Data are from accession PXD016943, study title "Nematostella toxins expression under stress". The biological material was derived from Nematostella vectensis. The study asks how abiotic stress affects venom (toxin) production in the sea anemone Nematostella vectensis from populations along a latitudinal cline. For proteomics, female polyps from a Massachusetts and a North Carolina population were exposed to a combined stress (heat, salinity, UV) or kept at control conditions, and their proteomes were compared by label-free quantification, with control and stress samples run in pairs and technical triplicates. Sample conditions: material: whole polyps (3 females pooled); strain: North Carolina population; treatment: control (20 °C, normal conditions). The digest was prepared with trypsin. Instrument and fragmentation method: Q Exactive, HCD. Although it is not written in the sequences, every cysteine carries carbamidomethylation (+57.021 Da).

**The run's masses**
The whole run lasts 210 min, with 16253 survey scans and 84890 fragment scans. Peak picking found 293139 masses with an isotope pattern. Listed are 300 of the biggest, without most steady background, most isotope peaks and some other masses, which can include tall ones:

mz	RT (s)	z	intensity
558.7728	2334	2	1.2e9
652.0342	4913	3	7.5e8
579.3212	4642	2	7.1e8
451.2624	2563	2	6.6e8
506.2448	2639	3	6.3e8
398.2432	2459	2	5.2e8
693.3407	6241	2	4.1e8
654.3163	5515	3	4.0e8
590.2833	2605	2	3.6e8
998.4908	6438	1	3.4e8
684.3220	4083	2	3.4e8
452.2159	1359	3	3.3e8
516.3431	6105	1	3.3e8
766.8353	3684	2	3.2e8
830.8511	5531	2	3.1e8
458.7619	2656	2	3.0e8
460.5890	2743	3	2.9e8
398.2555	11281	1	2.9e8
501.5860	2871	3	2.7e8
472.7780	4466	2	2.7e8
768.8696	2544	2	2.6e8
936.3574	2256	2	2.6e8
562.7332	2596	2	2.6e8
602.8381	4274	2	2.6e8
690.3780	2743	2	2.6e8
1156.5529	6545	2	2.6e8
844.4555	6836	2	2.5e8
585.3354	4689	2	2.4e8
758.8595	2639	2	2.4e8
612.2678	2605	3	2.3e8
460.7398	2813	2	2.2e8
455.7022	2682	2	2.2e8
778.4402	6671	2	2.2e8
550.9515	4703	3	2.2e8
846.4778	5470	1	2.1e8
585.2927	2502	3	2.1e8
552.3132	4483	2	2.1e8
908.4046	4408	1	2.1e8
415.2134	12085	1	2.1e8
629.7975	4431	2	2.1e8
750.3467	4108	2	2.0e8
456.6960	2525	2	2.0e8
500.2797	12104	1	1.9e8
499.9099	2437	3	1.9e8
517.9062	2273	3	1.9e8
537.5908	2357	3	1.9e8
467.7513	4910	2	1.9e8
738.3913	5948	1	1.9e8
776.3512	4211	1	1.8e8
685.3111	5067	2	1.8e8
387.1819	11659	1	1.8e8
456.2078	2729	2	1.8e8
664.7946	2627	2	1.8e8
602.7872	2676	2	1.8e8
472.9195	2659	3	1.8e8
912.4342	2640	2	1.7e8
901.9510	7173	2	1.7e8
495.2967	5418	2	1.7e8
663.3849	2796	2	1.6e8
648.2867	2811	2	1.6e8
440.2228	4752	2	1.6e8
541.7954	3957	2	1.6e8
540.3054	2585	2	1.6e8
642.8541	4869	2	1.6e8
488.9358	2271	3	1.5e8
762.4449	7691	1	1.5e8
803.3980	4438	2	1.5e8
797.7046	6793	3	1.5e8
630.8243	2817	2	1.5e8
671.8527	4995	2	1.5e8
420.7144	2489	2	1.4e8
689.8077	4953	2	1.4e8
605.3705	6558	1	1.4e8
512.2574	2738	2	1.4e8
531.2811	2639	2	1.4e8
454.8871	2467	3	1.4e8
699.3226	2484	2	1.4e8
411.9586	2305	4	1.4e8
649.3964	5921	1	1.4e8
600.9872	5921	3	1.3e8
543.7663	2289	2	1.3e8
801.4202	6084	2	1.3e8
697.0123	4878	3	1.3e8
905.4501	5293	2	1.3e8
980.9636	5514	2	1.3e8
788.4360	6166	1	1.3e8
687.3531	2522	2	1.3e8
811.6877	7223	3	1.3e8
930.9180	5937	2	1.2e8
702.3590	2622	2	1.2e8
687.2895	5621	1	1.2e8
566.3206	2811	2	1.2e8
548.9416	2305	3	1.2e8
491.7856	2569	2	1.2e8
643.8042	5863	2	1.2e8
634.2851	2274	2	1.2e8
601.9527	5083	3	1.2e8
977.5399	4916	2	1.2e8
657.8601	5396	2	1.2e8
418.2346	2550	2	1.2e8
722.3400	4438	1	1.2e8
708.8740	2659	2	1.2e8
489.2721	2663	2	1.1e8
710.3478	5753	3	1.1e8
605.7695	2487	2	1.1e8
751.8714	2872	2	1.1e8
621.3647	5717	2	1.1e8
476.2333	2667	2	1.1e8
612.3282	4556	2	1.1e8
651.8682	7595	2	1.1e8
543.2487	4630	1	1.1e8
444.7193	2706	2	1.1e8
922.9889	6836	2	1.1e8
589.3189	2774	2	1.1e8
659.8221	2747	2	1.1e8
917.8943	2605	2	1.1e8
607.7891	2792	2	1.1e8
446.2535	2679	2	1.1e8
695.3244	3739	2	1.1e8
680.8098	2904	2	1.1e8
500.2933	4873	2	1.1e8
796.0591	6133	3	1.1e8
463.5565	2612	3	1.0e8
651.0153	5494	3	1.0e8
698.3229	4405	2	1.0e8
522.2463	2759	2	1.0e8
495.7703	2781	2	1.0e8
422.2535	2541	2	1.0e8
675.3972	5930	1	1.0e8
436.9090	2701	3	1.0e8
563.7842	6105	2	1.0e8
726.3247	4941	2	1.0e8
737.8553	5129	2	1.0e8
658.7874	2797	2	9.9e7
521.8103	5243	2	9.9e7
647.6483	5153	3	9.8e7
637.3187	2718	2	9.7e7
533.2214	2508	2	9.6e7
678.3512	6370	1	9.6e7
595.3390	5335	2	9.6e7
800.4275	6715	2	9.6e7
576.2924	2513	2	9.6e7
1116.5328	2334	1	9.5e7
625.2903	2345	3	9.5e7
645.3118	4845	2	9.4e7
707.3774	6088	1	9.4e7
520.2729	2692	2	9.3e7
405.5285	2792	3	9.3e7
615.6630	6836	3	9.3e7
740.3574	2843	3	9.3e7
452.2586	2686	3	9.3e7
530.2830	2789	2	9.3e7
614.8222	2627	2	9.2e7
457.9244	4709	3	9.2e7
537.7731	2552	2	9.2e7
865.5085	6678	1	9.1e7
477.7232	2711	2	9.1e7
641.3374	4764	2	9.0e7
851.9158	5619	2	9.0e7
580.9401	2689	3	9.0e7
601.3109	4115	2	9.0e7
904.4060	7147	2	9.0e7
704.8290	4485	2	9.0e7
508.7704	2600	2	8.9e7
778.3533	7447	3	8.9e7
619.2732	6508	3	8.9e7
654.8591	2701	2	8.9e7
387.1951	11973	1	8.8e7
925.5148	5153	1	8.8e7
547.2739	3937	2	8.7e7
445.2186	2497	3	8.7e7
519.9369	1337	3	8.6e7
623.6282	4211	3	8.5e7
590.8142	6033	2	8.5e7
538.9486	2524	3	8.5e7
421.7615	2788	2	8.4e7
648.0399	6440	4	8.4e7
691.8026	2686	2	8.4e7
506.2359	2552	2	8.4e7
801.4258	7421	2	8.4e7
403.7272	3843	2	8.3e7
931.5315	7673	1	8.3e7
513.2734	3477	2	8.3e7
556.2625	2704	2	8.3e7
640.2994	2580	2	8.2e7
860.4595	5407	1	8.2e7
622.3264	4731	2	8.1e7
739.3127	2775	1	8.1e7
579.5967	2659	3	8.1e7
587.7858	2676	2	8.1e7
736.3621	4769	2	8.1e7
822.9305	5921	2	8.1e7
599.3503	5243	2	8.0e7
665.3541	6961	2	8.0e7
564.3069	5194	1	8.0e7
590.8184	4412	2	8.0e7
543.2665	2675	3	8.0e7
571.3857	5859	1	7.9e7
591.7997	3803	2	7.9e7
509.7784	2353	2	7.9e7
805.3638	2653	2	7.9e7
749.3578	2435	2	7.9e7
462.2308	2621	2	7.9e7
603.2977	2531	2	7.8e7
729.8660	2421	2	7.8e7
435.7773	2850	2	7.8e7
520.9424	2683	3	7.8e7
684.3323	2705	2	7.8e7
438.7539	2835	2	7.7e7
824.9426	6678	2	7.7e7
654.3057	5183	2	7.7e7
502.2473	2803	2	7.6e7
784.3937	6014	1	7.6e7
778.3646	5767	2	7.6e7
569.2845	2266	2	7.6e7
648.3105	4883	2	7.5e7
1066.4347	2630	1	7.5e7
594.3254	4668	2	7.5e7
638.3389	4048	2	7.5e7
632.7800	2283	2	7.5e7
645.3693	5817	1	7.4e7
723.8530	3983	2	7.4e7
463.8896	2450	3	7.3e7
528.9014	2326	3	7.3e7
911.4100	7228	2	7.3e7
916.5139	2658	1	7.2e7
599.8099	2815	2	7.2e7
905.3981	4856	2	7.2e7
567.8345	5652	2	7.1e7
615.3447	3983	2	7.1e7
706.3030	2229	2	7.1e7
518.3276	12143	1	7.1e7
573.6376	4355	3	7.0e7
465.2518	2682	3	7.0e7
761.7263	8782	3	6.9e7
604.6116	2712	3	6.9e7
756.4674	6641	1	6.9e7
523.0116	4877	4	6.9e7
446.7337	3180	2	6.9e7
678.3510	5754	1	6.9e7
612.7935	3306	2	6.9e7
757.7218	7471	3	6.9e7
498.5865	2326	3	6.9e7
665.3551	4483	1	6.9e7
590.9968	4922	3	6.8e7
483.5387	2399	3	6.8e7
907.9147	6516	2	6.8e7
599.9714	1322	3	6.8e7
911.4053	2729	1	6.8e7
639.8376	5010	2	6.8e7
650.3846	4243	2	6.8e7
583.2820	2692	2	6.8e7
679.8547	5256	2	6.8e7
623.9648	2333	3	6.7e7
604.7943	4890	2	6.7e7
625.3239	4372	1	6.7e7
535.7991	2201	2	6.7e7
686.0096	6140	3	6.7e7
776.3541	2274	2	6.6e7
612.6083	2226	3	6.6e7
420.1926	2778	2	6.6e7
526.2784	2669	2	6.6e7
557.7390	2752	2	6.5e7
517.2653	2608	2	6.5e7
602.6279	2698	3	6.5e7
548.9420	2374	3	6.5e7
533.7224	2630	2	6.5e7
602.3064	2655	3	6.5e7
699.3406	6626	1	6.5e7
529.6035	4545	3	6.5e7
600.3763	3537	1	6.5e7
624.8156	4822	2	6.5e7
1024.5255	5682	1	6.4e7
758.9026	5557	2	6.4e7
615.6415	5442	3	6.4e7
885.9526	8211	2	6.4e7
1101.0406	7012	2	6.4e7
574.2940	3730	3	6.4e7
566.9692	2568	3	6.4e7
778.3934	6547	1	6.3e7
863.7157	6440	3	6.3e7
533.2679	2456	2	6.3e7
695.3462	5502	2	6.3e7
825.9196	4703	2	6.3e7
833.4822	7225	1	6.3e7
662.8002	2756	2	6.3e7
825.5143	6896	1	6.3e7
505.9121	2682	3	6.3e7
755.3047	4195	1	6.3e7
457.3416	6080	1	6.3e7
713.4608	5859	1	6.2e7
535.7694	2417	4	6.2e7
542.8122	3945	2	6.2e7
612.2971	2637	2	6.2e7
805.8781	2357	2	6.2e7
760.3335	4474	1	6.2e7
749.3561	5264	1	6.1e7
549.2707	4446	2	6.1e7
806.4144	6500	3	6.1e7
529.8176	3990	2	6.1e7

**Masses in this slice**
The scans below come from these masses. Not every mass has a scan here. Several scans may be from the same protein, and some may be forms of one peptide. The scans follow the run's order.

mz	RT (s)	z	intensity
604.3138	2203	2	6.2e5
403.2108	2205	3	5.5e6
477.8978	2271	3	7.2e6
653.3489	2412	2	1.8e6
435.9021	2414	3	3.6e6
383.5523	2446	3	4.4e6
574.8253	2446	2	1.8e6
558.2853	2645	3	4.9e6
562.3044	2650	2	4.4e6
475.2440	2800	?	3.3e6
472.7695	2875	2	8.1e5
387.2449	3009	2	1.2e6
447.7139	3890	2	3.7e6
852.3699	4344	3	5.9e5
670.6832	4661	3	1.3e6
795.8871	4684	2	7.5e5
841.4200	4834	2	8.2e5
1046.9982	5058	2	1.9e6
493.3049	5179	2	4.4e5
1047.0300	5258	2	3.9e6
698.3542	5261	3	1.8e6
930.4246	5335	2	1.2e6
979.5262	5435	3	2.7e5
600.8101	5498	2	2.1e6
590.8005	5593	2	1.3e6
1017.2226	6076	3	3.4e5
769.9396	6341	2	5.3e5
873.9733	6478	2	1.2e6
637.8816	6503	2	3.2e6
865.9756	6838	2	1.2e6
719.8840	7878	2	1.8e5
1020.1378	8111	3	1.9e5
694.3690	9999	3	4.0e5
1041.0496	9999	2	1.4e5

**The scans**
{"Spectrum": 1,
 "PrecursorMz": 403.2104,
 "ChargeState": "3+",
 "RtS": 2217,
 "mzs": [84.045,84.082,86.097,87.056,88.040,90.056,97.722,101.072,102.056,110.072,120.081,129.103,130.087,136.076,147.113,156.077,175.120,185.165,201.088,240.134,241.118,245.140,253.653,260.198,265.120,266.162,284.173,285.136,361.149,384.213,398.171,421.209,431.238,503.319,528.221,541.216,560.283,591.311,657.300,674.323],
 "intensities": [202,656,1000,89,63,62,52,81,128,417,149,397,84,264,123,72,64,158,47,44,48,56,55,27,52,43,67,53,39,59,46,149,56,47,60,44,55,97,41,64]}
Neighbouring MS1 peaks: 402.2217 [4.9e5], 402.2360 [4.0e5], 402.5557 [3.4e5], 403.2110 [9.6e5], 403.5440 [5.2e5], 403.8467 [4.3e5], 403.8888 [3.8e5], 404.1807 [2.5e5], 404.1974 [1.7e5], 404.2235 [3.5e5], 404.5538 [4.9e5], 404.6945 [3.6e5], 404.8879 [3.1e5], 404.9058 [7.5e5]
Proposed peptide: KEYINEFHK (0.99)
Protein: Adenylyl cyclase-associated protein (NEMVEDRAFT_v1g161560, A7RQH5)
Annotation:
84.045 Imm-E-H2O
84.082 Imm-K-NH3
86.097 Imm-L/I
87.056 Imm-N
102.056 Imm-E
110.072 Imm-H
120.081 Imm-F
129.103 y1-H2O
130.087 y1-NH3
136.076 Imm-Y
147.113 y1
240.134 b2-H2O
241.118 b2-NH3
266.162 y2-H2O
284.173 y2
285.136 int(FH)
421.209 b3
431.238 y3
528.221 int(NEFH)
560.283 y4
657.300 y5-NH3
674.323 y5

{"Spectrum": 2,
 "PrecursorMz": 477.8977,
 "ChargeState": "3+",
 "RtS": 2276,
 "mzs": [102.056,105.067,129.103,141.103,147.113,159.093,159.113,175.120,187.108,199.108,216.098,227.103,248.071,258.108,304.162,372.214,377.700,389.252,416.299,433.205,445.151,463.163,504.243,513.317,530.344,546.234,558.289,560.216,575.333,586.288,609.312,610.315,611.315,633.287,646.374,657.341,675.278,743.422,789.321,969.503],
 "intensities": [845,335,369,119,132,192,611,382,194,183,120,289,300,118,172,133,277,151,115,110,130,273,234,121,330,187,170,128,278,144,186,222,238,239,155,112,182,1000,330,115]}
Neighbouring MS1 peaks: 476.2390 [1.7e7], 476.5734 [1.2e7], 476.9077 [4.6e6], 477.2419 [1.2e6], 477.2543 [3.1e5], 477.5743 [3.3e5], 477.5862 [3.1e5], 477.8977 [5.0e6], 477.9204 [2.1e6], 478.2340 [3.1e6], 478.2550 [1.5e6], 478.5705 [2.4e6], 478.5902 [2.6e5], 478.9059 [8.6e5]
Proposed peptide: SCTNPEPAWGGKK (0.99)
Protein: Uncharacterized protein (NEMVEDRAFT_v1g121670, A7SKJ0)
Annotation:
102.056 Imm-E
129.103 y1-H2O
147.113 y1
159.093 Imm-W
248.071 b2
372.214 y7²⁺
389.252 y4
445.151 b4-H2O
463.163 b4
560.216 b5
575.333 y5
646.374 y6
743.422 y7

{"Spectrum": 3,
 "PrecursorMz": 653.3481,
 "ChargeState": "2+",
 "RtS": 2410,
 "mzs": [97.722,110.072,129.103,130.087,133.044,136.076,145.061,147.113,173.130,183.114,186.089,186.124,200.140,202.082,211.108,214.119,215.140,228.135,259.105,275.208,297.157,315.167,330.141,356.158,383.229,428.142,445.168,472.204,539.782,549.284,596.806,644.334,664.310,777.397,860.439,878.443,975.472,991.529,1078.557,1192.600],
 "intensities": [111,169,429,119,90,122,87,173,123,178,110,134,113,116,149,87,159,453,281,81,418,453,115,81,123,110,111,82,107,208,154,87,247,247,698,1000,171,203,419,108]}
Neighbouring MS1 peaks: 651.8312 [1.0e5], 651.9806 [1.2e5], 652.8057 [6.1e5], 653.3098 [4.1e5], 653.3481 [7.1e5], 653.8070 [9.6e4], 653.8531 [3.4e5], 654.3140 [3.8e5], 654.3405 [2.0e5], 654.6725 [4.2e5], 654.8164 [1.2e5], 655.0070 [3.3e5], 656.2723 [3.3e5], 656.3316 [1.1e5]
Proposed peptide: INSITLDNCKK (0.99)
Protein: Adenylyl cyclase-associated protein (NEMVEDRAFT_v1g161560, A7RQH5)
Annotation:
129.103 y1-H2O
130.087 y1-NH3
133.044 Imm-C(cam)
147.113 y1
200.140 a2
202.082 int(NS)
211.108 b2-NH3
215.140 int(IT)
228.135 b2
275.208 y2
297.157 b3-H2O
315.167 b3
539.782 y9²⁺
549.284 y4
596.806 y10²⁺
644.334 precursor-H2O²⁺
664.310 y5
777.397 y6
860.439 y7-H2O
878.443 y7
991.529 y8
1078.557 y9
1192.600 y10

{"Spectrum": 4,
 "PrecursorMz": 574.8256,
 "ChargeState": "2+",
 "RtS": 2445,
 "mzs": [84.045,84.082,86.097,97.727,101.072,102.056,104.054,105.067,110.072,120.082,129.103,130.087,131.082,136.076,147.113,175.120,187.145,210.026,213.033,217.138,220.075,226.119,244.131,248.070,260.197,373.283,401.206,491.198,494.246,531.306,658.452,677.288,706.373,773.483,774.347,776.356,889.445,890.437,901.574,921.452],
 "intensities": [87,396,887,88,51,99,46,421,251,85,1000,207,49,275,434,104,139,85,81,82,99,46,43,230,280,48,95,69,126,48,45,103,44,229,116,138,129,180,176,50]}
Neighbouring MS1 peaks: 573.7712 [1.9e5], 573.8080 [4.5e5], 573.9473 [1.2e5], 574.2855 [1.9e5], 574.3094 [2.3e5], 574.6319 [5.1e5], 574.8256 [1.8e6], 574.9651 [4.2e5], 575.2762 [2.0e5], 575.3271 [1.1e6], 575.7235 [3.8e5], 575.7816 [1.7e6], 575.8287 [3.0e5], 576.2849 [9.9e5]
Proposed peptide: SCKDSVVIIK (0.99)
Protein: Adenylyl cyclase-associated protein (NEMVEDRAFT_v1g161560, A7RQH5)
Annotation:
84.082 Imm-K-NH3
86.097 Imm-L/I
129.103 y1-H2O
130.087 y1-NH3
147.113 y1
220.075 a2
244.131 int(KD)
248.070 b2
260.197 y2
373.283 y3
401.206 int(DSVV)
491.198 b4
531.306 y9²⁺
658.452 y6
677.288 b6
773.483 y7
776.356 b7
889.445 b8
901.574 y8

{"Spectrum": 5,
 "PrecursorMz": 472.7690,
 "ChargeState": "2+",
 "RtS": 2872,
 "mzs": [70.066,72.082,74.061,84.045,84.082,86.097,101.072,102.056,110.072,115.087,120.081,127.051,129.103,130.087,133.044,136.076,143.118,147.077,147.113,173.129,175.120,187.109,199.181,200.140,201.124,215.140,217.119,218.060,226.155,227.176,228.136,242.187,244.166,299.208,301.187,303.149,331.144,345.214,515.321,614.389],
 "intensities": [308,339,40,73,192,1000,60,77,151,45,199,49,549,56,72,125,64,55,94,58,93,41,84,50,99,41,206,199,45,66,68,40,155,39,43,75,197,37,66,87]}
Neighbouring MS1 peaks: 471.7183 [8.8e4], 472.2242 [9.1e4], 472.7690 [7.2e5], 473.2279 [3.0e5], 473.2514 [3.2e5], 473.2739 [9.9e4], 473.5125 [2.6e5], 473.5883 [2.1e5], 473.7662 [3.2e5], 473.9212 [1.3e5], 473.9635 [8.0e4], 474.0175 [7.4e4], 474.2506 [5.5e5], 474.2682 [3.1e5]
Proposed peptide: CGIVGLKPT (0.95)
Protein: Amidase domain-containing protein (NEMVEDRAFT_v1g188563, A7SDJ7)
Annotation:
70.066 Imm-P
72.082 Imm-V
74.061 Imm-T
84.082 Imm-K-NH3
86.097 Imm-L/I
102.056 y1-H2O
133.044 a1
217.119 y2
218.060 b2
226.155 int(KP)
242.187 int(LK)
299.208 int(GLK)
303.149 a3
331.144 b3
345.214 y3
515.321 y5
614.389 y6

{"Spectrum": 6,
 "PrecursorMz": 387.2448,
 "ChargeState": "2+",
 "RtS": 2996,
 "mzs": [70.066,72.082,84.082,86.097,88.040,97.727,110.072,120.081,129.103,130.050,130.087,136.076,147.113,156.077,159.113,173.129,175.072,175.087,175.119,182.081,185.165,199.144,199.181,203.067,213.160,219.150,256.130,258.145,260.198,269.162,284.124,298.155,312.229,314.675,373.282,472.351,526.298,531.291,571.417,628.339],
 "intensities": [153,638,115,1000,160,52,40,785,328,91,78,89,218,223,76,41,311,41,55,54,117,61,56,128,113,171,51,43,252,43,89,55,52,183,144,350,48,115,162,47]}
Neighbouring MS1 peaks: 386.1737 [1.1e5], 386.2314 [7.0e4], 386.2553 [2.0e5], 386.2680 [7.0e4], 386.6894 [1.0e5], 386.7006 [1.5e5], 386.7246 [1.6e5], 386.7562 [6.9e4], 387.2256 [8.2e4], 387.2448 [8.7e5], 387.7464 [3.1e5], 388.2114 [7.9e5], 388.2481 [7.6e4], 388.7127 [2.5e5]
Relative to scan 4, this peptide measures about 375.16 Da lighter. Shared peaks include that scan's y1, y2 and y3.
Proposed peptide: DSVVIIK (0.98)
Protein: Adenylyl cyclase-associated protein (NEMVEDRAFT_v1g161560, A7RQH5)
Annotation:
72.082 Imm-V
84.082 Imm-K-NH3
86.097 Imm-L/I
88.040 a1
129.103 y1-H2O
130.087 y1-NH3
147.113 y1
175.072 a2
185.165 int(VI-CO)
199.144 int(VV)
203.067 b2
213.160 int(VI)
260.198 y2
284.124 b3-H2O
312.229 int(VVI)
373.282 y3
472.351 y4
571.417 y5

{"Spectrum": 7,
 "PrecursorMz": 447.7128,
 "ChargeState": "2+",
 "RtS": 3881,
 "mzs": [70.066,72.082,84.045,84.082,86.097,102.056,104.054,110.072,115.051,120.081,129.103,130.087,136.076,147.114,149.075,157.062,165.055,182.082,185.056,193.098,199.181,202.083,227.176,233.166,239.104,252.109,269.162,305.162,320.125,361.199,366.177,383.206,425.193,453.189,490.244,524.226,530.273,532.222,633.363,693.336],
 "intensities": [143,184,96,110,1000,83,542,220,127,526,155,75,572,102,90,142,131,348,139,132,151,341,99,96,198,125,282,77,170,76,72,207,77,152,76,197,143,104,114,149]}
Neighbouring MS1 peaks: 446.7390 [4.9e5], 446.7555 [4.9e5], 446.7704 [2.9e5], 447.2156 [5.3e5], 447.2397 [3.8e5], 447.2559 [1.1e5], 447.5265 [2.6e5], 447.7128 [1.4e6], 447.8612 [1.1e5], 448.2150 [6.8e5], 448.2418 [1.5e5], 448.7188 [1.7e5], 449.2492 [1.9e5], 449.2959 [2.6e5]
Proposed peptide: SNYFNHL (0.95)
Protein: Adenylyl cyclase-associated protein (NEMVEDRAFT_v1g161560, A7RQH5)
Annotation:
86.097 Imm-L/I
110.072 Imm-H
120.081 Imm-F
136.076 Imm-Y
185.056 b2-NH3
202.083 b2
252.109 int(NH)
269.162 y2
366.177 y3-NH3
383.206 y3
530.273 y4
693.336 y5

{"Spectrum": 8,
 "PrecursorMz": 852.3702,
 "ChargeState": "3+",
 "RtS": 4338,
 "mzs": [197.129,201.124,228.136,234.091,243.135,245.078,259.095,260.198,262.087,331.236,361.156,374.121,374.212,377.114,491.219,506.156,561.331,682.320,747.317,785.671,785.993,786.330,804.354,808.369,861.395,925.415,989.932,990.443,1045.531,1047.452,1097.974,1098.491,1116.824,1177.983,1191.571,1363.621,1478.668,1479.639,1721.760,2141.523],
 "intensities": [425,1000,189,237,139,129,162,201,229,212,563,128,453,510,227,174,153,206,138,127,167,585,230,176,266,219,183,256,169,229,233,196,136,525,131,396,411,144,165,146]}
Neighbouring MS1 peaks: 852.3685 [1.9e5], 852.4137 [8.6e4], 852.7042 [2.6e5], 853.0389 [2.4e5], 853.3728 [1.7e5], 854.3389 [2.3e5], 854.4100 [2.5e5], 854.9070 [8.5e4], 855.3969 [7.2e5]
Proposed peptide: SICTDEELEDGDEDEEKTEALK (0.99)
Protein: Serine/threonine-protein phosphatase (NEMVEDRAFT_v1g245588, A7SJ38)
Annotation:
201.124 b2
234.091 int(CT-CO)
243.135 int(EL)
245.078 int(DE)
259.095 int(EE)
260.198 y2
262.087 int(CT)
331.236 y3
361.156 b3
374.121 int(DEE)
377.114 int(CTD)
506.156 int(CTDE)
561.331 y5
682.320 y12²⁺
804.354 y14²⁺
925.415 y16²⁺
989.932 y17²⁺
990.443 y17²⁺+i
1047.452 y18²⁺
1097.974 y19²⁺
1177.983 y20²⁺
1191.571 y10
1363.621 y12
1478.668 y13

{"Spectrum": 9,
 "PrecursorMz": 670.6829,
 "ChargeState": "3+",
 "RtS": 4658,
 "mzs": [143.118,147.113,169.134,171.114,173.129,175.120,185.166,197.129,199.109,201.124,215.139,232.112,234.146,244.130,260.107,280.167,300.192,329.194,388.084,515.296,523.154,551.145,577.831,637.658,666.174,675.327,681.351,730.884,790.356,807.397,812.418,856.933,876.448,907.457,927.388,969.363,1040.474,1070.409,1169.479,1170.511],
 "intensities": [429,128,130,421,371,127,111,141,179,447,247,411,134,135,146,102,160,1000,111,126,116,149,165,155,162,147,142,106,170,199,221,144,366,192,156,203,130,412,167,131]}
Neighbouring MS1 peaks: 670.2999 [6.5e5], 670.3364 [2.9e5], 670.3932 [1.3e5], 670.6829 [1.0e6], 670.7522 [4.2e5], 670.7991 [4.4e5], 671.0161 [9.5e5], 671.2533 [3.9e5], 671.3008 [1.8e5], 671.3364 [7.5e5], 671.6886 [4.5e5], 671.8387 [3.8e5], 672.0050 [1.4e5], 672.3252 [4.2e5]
Proposed peptide: VPTVSIDKTDGCQVYLSK (0.90)
Protein: Adenylyl cyclase-associated protein (NEMVEDRAFT_v1g161560, A7RQH5)
Annotation:
147.113 y1
169.134 a2
197.129 b2
234.146 y2
280.167 b3-H2O
637.658 y17³⁺
807.397 y14²⁺
856.933 y15²⁺
907.457 y16²⁺

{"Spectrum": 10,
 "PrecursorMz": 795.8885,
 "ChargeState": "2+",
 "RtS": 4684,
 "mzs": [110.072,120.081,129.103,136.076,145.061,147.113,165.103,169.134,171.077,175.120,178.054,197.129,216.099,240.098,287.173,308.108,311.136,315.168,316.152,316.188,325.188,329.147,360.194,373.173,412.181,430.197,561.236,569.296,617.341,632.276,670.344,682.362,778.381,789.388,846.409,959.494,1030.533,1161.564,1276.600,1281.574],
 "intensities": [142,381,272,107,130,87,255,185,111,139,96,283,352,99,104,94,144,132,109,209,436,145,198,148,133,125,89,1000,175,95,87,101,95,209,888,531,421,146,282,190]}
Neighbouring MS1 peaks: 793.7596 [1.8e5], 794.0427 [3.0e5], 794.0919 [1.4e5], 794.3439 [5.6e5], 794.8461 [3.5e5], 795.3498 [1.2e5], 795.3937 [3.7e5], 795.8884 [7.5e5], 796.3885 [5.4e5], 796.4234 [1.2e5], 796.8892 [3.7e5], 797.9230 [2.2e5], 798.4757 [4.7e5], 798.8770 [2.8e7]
Proposed peptide: SGAVDMALGGDQGGSIR (0.99)
Protein: Amidase domain-containing protein (NEMVEDRAFT_v1g188563, A7SDJ7)
Annotation:
145.061 b2
175.120 y1
216.099 b3
287.173 a4
315.168 b4
412.181 b5-H2O
430.197 b5
561.236 b6
617.341 y6
632.276 b7
789.388 y8
846.409 y9
959.494 y10
1030.533 y11
1161.564 y12
1276.600 y13

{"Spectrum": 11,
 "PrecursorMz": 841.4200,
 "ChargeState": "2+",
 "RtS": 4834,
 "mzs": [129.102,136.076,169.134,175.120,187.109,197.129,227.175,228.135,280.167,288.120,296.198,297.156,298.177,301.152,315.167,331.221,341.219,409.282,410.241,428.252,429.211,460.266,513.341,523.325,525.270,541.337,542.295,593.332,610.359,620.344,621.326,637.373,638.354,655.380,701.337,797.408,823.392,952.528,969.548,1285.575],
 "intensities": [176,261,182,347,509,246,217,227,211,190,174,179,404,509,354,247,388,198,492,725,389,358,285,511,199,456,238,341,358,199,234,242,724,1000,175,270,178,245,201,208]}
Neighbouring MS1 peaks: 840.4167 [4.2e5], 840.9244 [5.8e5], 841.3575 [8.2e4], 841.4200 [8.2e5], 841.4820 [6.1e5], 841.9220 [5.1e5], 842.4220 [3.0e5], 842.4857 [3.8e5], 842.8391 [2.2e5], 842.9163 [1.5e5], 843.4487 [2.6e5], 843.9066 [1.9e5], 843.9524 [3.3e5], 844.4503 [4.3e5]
Proposed peptide: VPTVSIDKTDGCQVY (0.70)
Protein: Adenylyl cyclase-associated protein (NEMVEDRAFT_v1g161560, A7RQH5), if the peptide is right
Annotation:
136.076 Imm-Y
169.134 a2
197.129 b2
280.167 b3-H2O
298.177 b3
701.337 b13²⁺
1285.575 y11

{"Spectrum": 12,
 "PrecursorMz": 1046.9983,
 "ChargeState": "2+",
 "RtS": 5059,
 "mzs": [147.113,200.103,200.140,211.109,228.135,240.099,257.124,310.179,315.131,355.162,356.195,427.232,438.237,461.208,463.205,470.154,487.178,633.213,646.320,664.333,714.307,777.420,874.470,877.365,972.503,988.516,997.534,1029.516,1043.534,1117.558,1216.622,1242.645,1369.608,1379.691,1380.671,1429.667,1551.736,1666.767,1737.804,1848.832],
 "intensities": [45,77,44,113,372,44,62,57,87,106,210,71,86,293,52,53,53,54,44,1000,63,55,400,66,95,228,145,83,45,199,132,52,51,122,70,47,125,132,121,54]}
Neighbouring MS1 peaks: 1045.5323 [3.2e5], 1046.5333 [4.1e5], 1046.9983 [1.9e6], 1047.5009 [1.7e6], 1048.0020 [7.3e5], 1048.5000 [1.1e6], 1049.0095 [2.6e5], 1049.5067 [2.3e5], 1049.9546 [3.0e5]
Proposed peptide: VQQADGDYVENPLPEQYK (0.99)
Protein: Adenylyl cyclase-associated protein (NEMVEDRAFT_v1g161560, A7RQH5)
Annotation:
147.113 y1
200.103 int(QA)
200.140 a2
211.109 b2-NH3
228.135 b2
257.124 int(QQ)
310.179 y2
315.131 int(QAD)
355.162 int(PEQ)
356.195 b3
427.232 b4
438.237 y3
646.320 y5-H2O
664.333 y5
714.307 b7
777.420 y6
874.470 y7
877.365 b8
988.516 y8
1117.558 y9
1216.622 y10
1379.691 y11
1429.667 b13
1551.736 y13
1666.767 y14
1737.804 y15
1848.832 y16-NH3

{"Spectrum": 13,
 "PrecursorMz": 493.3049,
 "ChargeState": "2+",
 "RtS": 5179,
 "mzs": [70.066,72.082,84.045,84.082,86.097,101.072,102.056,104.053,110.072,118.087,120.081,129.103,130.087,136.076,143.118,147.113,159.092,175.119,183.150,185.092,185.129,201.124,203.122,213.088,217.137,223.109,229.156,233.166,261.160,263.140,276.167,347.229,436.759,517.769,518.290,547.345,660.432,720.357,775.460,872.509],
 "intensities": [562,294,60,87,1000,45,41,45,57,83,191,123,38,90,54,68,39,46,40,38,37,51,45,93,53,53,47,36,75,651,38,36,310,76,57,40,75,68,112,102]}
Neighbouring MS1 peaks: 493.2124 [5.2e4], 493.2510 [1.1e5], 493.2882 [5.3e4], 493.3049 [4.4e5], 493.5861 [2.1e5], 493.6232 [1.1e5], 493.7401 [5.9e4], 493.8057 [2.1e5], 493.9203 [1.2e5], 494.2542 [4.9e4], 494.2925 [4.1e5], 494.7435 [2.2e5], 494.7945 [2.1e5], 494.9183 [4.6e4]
Proposed peptide: IPDITVSIK (0.99)
Protein: Amidase domain-containing protein (NEMVEDRAFT_v1g188563, A7SDJ7)
Annotation:
70.066 Imm-P
72.082 Imm-V
84.082 Imm-K-NH3
86.097 Imm-L/I
129.103 y1-H2O
130.087 y1-NH3
147.113 y1
183.150 a2
185.092 int(PD-CO)
201.124 int(TV)
213.088 int(PD)
347.229 y3
436.759 y8²⁺
547.345 y5
660.432 y6
775.460 y7
872.509 y8

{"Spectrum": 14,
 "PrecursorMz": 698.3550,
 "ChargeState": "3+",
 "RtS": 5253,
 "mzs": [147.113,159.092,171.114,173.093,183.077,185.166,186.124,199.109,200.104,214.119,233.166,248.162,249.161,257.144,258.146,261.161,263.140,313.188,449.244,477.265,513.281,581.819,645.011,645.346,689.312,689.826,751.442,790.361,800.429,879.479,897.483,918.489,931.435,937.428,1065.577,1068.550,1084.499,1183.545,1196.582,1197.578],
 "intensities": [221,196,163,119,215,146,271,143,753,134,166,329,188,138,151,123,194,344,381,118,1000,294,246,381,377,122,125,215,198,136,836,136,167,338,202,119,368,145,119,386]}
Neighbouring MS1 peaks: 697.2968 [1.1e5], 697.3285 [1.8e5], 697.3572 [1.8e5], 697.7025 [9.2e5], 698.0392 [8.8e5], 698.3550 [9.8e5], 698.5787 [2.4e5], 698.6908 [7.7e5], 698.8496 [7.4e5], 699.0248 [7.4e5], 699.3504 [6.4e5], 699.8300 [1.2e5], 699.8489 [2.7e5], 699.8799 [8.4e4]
Proposed peptide: SGLTWNQSGPPAPTSVPSGPR (0.90)
Protein: Adenylyl cyclase-associated protein (NEMVEDRAFT_v1g161560, A7RQH5)
Annotation:
159.092 Imm-W
171.114 int(GL)
199.109 int(PT)
200.104 y4-NH3²⁺
257.144 y5²⁺
258.146 b3
449.244 y9²⁺
513.281 y5
581.819 y12²⁺
800.429 y8
879.479 y9-H2O
897.483 y9
931.435 b9
1065.577 y11
1196.582 b12

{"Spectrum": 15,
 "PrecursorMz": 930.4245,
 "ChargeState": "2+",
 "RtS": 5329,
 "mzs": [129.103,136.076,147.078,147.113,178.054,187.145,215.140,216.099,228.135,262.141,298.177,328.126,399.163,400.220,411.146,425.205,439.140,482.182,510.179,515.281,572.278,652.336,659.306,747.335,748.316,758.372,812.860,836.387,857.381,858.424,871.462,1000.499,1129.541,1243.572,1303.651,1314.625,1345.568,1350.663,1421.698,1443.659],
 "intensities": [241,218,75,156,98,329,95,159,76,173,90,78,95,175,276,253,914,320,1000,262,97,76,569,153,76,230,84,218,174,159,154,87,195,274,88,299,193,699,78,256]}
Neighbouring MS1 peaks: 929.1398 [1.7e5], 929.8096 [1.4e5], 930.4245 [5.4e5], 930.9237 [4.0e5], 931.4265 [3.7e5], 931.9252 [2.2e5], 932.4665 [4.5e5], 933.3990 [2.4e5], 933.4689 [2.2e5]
Proposed peptide: GGSGGTEANEEIVSFYDK (0.99)
Protein: Adenylyl cyclase-associated protein (NEMVEDRAFT_v1g161560, A7RQH5)
Annotation:
129.103 y1-H2O
136.076 Imm-Y
147.113 y1
216.099 int(GGT)
262.141 y2
399.163 b6-H2O
425.205 y3
572.278 y4
659.306 y5
758.372 y6
871.462 y7
1000.499 y8
1129.541 y9
1243.572 y10
1314.625 y11
1443.659 y12

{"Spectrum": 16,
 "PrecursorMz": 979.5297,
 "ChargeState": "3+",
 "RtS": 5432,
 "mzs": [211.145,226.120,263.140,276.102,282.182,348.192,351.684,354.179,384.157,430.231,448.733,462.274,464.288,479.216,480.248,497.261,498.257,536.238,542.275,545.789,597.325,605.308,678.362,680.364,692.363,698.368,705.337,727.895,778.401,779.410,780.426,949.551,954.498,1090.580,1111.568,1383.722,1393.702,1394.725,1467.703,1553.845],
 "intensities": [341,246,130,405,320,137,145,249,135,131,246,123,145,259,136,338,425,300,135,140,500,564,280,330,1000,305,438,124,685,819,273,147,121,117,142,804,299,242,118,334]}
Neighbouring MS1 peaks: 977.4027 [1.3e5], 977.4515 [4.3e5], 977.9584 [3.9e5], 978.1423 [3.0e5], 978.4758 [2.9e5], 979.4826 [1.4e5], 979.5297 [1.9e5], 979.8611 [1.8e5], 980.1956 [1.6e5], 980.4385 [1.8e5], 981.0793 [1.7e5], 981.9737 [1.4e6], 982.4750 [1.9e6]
Proposed peptide: APPGGPGAPPPPPPPAVVPPSAVTTDGKPATAA (0.60)
Protein: Adenylyl cyclase-associated protein (NEMVEDRAFT_v1g161560, A7RQH5), if the peptide is right
Annotation:
226.120 int(PGA)
430.231 y5
462.274 int(PPPAV)
464.288 int(PPAVV)
605.308 b8
692.363 y15²⁺
1090.580 b13
1383.722 y15
1553.845 b18

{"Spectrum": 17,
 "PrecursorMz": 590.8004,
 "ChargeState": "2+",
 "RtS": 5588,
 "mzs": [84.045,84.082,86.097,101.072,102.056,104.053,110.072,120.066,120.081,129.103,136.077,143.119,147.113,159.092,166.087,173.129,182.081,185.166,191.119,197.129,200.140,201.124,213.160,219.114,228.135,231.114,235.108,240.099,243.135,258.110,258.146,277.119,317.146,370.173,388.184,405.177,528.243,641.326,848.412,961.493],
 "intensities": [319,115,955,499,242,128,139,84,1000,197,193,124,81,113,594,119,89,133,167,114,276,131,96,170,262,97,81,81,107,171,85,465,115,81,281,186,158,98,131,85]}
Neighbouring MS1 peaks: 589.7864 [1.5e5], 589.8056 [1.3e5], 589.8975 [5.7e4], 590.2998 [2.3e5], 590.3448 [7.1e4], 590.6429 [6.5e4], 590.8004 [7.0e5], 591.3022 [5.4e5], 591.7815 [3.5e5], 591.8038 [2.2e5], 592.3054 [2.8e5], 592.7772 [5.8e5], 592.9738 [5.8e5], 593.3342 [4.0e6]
Proposed peptide: TSQAISAVQEF (0.75)
Protein: Adenylyl cyclase-associated protein (NEMVEDRAFT_v1g161560, A7RQH5), if the peptide is right
Annotation:
84.045 Imm-E-H2O
86.097 Imm-L/I
101.072 Imm-Q
102.056 Imm-E
120.081 Imm-F
166.087 y1
173.129 int(IS-CO)
200.140 int(VQ-CO)
201.124 int(IS)
228.135 int(VQ)
240.099 int(QE-H2O)
258.110 int(QE)
258.146 int(SAV)
277.119 y2-H2O
317.146 b3
370.173 b4-H2O
388.184 b4
405.177 y3-H2O
641.326 b7-H2O

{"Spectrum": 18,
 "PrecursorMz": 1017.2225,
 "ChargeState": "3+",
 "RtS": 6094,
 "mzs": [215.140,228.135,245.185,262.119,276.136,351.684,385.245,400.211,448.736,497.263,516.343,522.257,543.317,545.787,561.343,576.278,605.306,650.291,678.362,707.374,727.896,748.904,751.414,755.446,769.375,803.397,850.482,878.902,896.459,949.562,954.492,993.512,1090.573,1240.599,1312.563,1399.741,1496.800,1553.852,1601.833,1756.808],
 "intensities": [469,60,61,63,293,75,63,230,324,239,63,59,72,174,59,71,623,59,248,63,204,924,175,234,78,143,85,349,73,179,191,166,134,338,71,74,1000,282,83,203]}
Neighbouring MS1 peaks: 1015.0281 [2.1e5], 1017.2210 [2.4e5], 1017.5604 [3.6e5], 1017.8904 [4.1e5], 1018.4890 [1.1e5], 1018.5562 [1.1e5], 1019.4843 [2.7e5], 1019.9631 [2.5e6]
Proposed peptide: APPGGPGAPPPPPPPAVVPPSAVTTDGKPATAAL (0.50) or PAPGGPGAPPPPPPPAVVPPSAVTTDGKPATAAL (0.10)
The order of two neighbouring residues is in doubt.
Protein: Adenylyl cyclase-associated protein (NEMVEDRAFT_v1g161560, A7RQH5), if the peptide is right
Annotation (top candidate):
543.317 y6
561.343 int(PPPAVV)
605.306 b8
748.904 y16²⁺
896.459 b11
993.512 b12
1090.573 b13
1399.741 y15
1496.800 y16
1553.852 b18

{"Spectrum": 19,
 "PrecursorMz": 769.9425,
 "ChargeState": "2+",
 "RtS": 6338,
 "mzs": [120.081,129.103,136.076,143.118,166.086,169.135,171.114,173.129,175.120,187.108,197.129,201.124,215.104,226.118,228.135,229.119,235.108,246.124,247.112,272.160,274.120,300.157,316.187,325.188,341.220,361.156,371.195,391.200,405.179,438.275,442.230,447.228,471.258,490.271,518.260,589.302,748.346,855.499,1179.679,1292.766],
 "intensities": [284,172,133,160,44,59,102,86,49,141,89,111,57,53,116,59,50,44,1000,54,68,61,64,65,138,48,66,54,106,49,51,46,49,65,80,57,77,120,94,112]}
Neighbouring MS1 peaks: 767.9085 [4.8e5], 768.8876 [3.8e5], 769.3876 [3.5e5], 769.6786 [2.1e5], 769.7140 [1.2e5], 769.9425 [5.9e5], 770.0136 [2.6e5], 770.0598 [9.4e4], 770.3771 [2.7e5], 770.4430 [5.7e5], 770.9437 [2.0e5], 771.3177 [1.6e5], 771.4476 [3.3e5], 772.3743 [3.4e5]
Proposed peptide: TVAIKDNIPVAGIPM (0.70)
Protein: Amidase domain-containing protein (NEMVEDRAFT_v1g188563, A7SDJ7), if the peptide is right
Annotation:
173.129 a2
201.124 b2
228.135 int(VAG)
247.112 y2
272.160 b3
325.188 int(NIP)
341.220 int(VAGI)
438.275 int(PVAGI)
471.258 int(IKDN)
855.499 b8
1179.679 b12
1292.766 b13

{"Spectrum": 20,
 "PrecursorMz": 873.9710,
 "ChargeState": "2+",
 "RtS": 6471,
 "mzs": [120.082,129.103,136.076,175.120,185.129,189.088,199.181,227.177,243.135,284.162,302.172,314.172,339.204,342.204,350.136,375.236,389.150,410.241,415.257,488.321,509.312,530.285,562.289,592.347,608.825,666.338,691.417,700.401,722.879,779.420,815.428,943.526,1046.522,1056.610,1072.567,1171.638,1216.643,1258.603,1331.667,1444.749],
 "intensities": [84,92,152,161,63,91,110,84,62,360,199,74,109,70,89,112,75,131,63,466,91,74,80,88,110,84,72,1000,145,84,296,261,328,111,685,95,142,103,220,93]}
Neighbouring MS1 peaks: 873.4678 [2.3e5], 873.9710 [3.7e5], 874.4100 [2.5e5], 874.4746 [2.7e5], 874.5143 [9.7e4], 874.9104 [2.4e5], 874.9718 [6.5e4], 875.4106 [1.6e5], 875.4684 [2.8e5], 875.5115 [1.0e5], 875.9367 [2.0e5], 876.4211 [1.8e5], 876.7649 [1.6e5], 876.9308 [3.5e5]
Proposed peptide: STILDCLKDPDISIR isolated at M+1 (0.90)
Protein: Clathrin/coatomer adaptor adaptin-like N-terminal domain-containing protein (NEMVEDRAFT_v1g102295, A7S2T7)
Annotation:
175.120 y1
189.088 b2
199.181 int(IL-CO)
227.177 int(IL)
284.162 b3-H2O
302.172 b3
342.204 int(ILD)
375.236 y3
389.150 int(LDC)
415.257 b4
488.321 y4
530.285 b5
608.825 y10²⁺
666.338 y11²⁺
700.401 y6
722.879 y12²⁺
779.420 y13²⁺
815.428 y7
943.526 y8
1046.522 b9
1056.610 y9
1216.643 y10
1258.603 b11
1331.667 y11
1444.749 y12

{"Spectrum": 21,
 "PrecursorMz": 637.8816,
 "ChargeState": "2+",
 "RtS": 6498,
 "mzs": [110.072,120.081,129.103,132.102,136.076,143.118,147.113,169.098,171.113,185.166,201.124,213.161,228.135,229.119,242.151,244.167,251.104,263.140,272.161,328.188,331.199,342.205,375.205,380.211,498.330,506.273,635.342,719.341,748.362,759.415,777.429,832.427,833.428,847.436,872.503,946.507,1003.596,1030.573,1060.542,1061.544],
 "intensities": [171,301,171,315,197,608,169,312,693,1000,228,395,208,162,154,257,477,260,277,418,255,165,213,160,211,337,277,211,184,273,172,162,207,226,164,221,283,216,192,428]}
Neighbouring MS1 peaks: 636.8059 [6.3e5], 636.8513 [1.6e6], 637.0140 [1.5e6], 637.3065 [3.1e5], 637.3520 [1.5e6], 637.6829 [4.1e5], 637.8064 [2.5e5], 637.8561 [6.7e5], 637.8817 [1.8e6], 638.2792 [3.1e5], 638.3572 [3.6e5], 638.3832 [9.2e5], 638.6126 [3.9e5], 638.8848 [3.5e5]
Proposed peptide: GLTPTGHLPVGLL (0.70)
Protein: Serine/threonine-protein phosphatase (NEMVEDRAFT_v1g245588, A7SJ38), if the peptide is right
Annotation:
110.072 Imm-H
132.102 y1
143.118 a2
171.113 b2
244.167 a3
272.161 b3
380.211 b8-H2O²⁺
498.330 y5
506.273 int(PTGHL)
759.415 b8-H2O
777.429 b8
1003.596 y10
1030.573 b11

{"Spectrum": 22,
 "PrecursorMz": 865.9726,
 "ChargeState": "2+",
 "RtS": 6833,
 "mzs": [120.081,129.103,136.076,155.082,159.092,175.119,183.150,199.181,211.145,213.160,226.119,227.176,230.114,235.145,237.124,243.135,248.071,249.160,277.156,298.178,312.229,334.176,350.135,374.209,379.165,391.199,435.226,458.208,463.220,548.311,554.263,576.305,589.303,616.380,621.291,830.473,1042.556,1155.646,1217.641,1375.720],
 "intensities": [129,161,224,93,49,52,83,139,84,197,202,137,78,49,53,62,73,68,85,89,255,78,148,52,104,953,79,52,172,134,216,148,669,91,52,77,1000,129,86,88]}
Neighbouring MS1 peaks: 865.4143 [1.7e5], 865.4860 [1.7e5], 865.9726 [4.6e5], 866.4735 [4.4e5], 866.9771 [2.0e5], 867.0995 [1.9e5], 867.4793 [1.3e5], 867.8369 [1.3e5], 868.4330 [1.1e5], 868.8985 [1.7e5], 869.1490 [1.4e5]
Proposed peptide: ILEGYIPDVDATVVAR (0.90)
Protein: Amidase domain-containing protein (NEMVEDRAFT_v1g188563, A7SDJ7)
Annotation:
136.076 Imm-Y
175.119 y1
199.181 a2
227.176 b2
334.176 int(GYI)
350.135 int(EGY)
374.209 int(YIP)
463.220 int(LEGY)
548.311 a5
576.305 b5
616.380 y6
830.473 y8
1042.556 y10
1155.646 y11
1375.720 y13

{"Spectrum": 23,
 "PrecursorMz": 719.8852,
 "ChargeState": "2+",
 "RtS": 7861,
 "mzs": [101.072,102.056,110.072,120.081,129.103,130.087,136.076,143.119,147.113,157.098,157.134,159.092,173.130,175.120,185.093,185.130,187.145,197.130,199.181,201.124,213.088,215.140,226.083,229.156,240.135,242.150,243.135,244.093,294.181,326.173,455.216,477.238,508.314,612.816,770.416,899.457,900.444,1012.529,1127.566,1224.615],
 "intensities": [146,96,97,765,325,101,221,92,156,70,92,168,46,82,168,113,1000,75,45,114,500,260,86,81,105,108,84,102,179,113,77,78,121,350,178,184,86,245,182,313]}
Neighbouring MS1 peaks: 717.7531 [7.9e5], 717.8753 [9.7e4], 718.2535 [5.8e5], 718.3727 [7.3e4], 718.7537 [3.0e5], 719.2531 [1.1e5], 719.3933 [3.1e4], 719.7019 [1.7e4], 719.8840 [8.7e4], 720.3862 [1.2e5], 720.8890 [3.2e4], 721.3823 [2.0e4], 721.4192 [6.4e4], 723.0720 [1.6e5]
Proposed peptide: TLPDLEFDTLFK (0.99)
Protein: Cacna2d1 (A0A6M5KB44)
Annotation:
102.056 Imm-E
120.081 Imm-F
129.103 y1-H2O
130.087 y1-NH3
147.113 y1
185.093 int(PD-CO)
187.145 a2
197.130 b2-H2O
213.088 int(PD)
215.140 b2
243.135 int(LE)
294.181 y2
326.173 int(LPD)
455.216 int(PDLE)
477.238 int(FDTL)
508.314 y4
612.816 y10²⁺
770.416 y6
899.457 y7
1012.529 y8
1127.566 y9
1224.615 y10

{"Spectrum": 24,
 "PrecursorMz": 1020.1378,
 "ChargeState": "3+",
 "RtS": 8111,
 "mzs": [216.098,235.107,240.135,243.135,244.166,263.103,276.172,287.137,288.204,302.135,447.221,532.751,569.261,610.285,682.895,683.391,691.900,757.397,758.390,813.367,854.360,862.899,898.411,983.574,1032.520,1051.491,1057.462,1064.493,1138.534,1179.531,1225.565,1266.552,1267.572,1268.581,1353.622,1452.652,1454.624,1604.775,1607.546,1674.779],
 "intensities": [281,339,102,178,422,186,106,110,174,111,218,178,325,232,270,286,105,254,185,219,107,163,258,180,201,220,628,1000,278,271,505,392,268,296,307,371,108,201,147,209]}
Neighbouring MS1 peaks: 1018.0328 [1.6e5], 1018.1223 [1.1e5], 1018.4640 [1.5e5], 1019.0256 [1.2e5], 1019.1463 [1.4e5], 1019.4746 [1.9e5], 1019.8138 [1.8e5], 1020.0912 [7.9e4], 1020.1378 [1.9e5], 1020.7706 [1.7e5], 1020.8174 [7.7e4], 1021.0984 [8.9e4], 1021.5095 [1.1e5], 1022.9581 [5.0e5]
Proposed peptide: FKEPPAFGPMCDLLWSDPLEDYGNEK isolated at M+3 (0.90)
Protein: Serine/threonine-protein phosphatase (NEMVEDRAFT_v1g245588, A7SJ38)
Annotation:
276.172 b2
447.221 y4
532.751 y9²⁺
610.285 y5
854.360 y7
1064.493 y9
1179.531 y10
1266.552 y11
1268.581 y22-H2O²⁺
1452.652 y12

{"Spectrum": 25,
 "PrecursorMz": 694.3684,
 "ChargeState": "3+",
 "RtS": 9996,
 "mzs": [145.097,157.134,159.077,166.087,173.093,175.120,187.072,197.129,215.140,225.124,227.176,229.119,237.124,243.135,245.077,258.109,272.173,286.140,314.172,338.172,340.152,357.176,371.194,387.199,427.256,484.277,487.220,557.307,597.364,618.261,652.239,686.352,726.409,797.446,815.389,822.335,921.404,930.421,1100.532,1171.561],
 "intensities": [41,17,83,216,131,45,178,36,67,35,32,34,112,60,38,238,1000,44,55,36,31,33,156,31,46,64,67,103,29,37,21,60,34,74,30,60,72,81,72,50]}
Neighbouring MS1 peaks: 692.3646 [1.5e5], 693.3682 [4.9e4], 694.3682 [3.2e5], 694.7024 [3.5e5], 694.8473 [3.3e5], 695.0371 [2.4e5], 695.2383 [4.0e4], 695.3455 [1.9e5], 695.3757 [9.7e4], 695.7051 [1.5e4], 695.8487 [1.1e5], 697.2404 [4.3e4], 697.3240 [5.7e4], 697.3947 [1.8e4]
Proposed peptide: DAALLLEAIAGLDEEGLDPR (0.99)
Protein: Amidase domain-containing protein (NEMVEDRAFT_v1g188563, A7SDJ7)
Annotation:
159.077 a2
175.120 y1
187.072 b2
215.140 int(LE-CO)
225.124 int(LE-H2O)
227.176 int(LL)
229.119 int(LD)
243.135 int(LE)
245.077 int(DE)
258.109 b3
272.173 y2
286.140 int(GLD)
314.172 int(LEA)
357.176 int(AGLD)
371.194 b4
387.199 y3
427.256 int(LLEA)
484.277 b5
557.307 y5
597.364 b6
686.352 y6
726.409 b7
797.446 b8
815.389 y7
930.421 y8
1100.532 y10
1171.561 y11

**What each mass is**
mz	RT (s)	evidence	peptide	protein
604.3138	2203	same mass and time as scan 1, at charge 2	KEYINEFHK	Adenylyl cyclase-associated protein (A7RQH5)
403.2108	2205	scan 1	KEYINEFHK	Adenylyl cyclase-associated protein (A7RQH5)
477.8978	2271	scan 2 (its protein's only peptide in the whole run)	SCTNPEPAWGGKK	Uncharacterized protein (A7SKJ0) (rests on one peptide)
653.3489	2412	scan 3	INSITLDNCKK	Adenylyl cyclase-associated protein (A7RQH5)
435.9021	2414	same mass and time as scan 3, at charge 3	INSITLDNCKK	Adenylyl cyclase-associated protein (A7RQH5)
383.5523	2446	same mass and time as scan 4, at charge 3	SCKDSVVIIK	Adenylyl cyclase-associated protein (A7RQH5)
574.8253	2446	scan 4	SCKDSVVIIK	Adenylyl cyclase-associated protein (A7RQH5)
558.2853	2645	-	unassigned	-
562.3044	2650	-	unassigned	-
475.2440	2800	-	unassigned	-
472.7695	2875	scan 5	CGIVGLKPT	Amidase domain-containing protein (A7SDJ7)
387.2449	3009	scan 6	DSVVIIK	Adenylyl cyclase-associated protein (A7RQH5)
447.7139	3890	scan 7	SNYFNHL	Adenylyl cyclase-associated protein (A7RQH5)
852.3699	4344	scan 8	SICTDEELEDGDEDEEKTEALK	Serine/threonine-protein phosphatase (A7SJ38)
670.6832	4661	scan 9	VPTVSIDKTDGCQVYLSK	Adenylyl cyclase-associated protein (A7RQH5)
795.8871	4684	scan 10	SGAVDMALGGDQGGSIR	Amidase domain-containing protein (A7SDJ7)
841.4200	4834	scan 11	VPTVSIDKTDGCQVY (uncertain)	Adenylyl cyclase-associated protein (A7RQH5), if the peptide is right
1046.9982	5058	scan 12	VQQADGDYVENPLPEQYK	Adenylyl cyclase-associated protein (A7RQH5)
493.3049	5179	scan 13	IPDITVSIK	Amidase domain-containing protein (A7SDJ7)
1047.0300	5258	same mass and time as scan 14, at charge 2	SGLTWNQSGPPAPTSVPSGPR	Adenylyl cyclase-associated protein (A7RQH5)
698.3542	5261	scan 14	SGLTWNQSGPPAPTSVPSGPR	Adenylyl cyclase-associated protein (A7RQH5)
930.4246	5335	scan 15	GGSGGTEANEEIVSFYDK	Adenylyl cyclase-associated protein (A7RQH5)
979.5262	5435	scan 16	APPGGPGAPPPPPPPAVVPPSAVTTDGKPATAA (uncertain)	Adenylyl cyclase-associated protein (A7RQH5), if the peptide is right
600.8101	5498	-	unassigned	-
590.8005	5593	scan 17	TSQAISAVQEF (uncertain)	Adenylyl cyclase-associated protein (A7RQH5), if the peptide is right
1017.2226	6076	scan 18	APPGGPGAPPPPPPPAVVPPSAVTTDGKPATAAL (only a guess)	Adenylyl cyclase-associated protein (A7RQH5), if the peptide is right
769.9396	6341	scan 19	TVAIKDNIPVAGIPM (uncertain)	Amidase domain-containing protein (A7SDJ7), if the peptide is right
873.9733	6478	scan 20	STILDCLKDPDISIR isolated at M+1	Clathrin/coatomer adaptor adaptin-like N-terminal domain-containing protein (A7S2T7)
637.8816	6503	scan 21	GLTPTGHLPVGLL (uncertain)	Serine/threonine-protein phosphatase (A7SJ38), if the peptide is right
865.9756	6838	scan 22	ILEGYIPDVDATVVAR	Amidase domain-containing protein (A7SDJ7)
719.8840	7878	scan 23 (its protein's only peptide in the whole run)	TLPDLEFDTLFK	Cacna2d1 (A0A6M5KB44) (rests on one peptide)
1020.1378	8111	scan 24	FKEPPAFGPMCDLLWSDPLEDYGNEK isolated at M+3	Serine/threonine-protein phosphatase (A7SJ38)
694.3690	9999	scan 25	DAALLLEAIAGLDEEGLDPR	Amidase domain-containing protein (A7SDJ7)
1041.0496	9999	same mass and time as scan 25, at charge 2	DAALLLEAIAGLDEEGLDPR	Amidase domain-containing protein (A7SDJ7)

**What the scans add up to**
- Scans 1, 3, 4, 6, 7, 9, 12, 14 and 15: 9 peptides of Adenylyl cyclase-associated protein (NEMVEDRAFT_v1g161560, A7RQH5). These scans cover residues 29-46, 122-128, 190-219, 343-352, 355-365, 393-410 and 429-446 of its 463 residues. Scans 11, 16, 17 and 18 may belong here too.
- Scans 5, 10, 13, 22 and 25: 5 peptides of Amidase domain-containing protein (NEMVEDRAFT_v1g188563, A7SDJ7). These scans cover residues 135-150, 204-220, 226-234, 262-281 and 402-410 of its 476 residues. Scan 19 may belong here too.
- Scans 8 and 24: 2 peptides of Serine/threonine-protein phosphatase (NEMVEDRAFT_v1g245588, A7SJ38). These scans cover residues 196-221 and 348-369 of its 461 residues. Scan 21 may belong here too.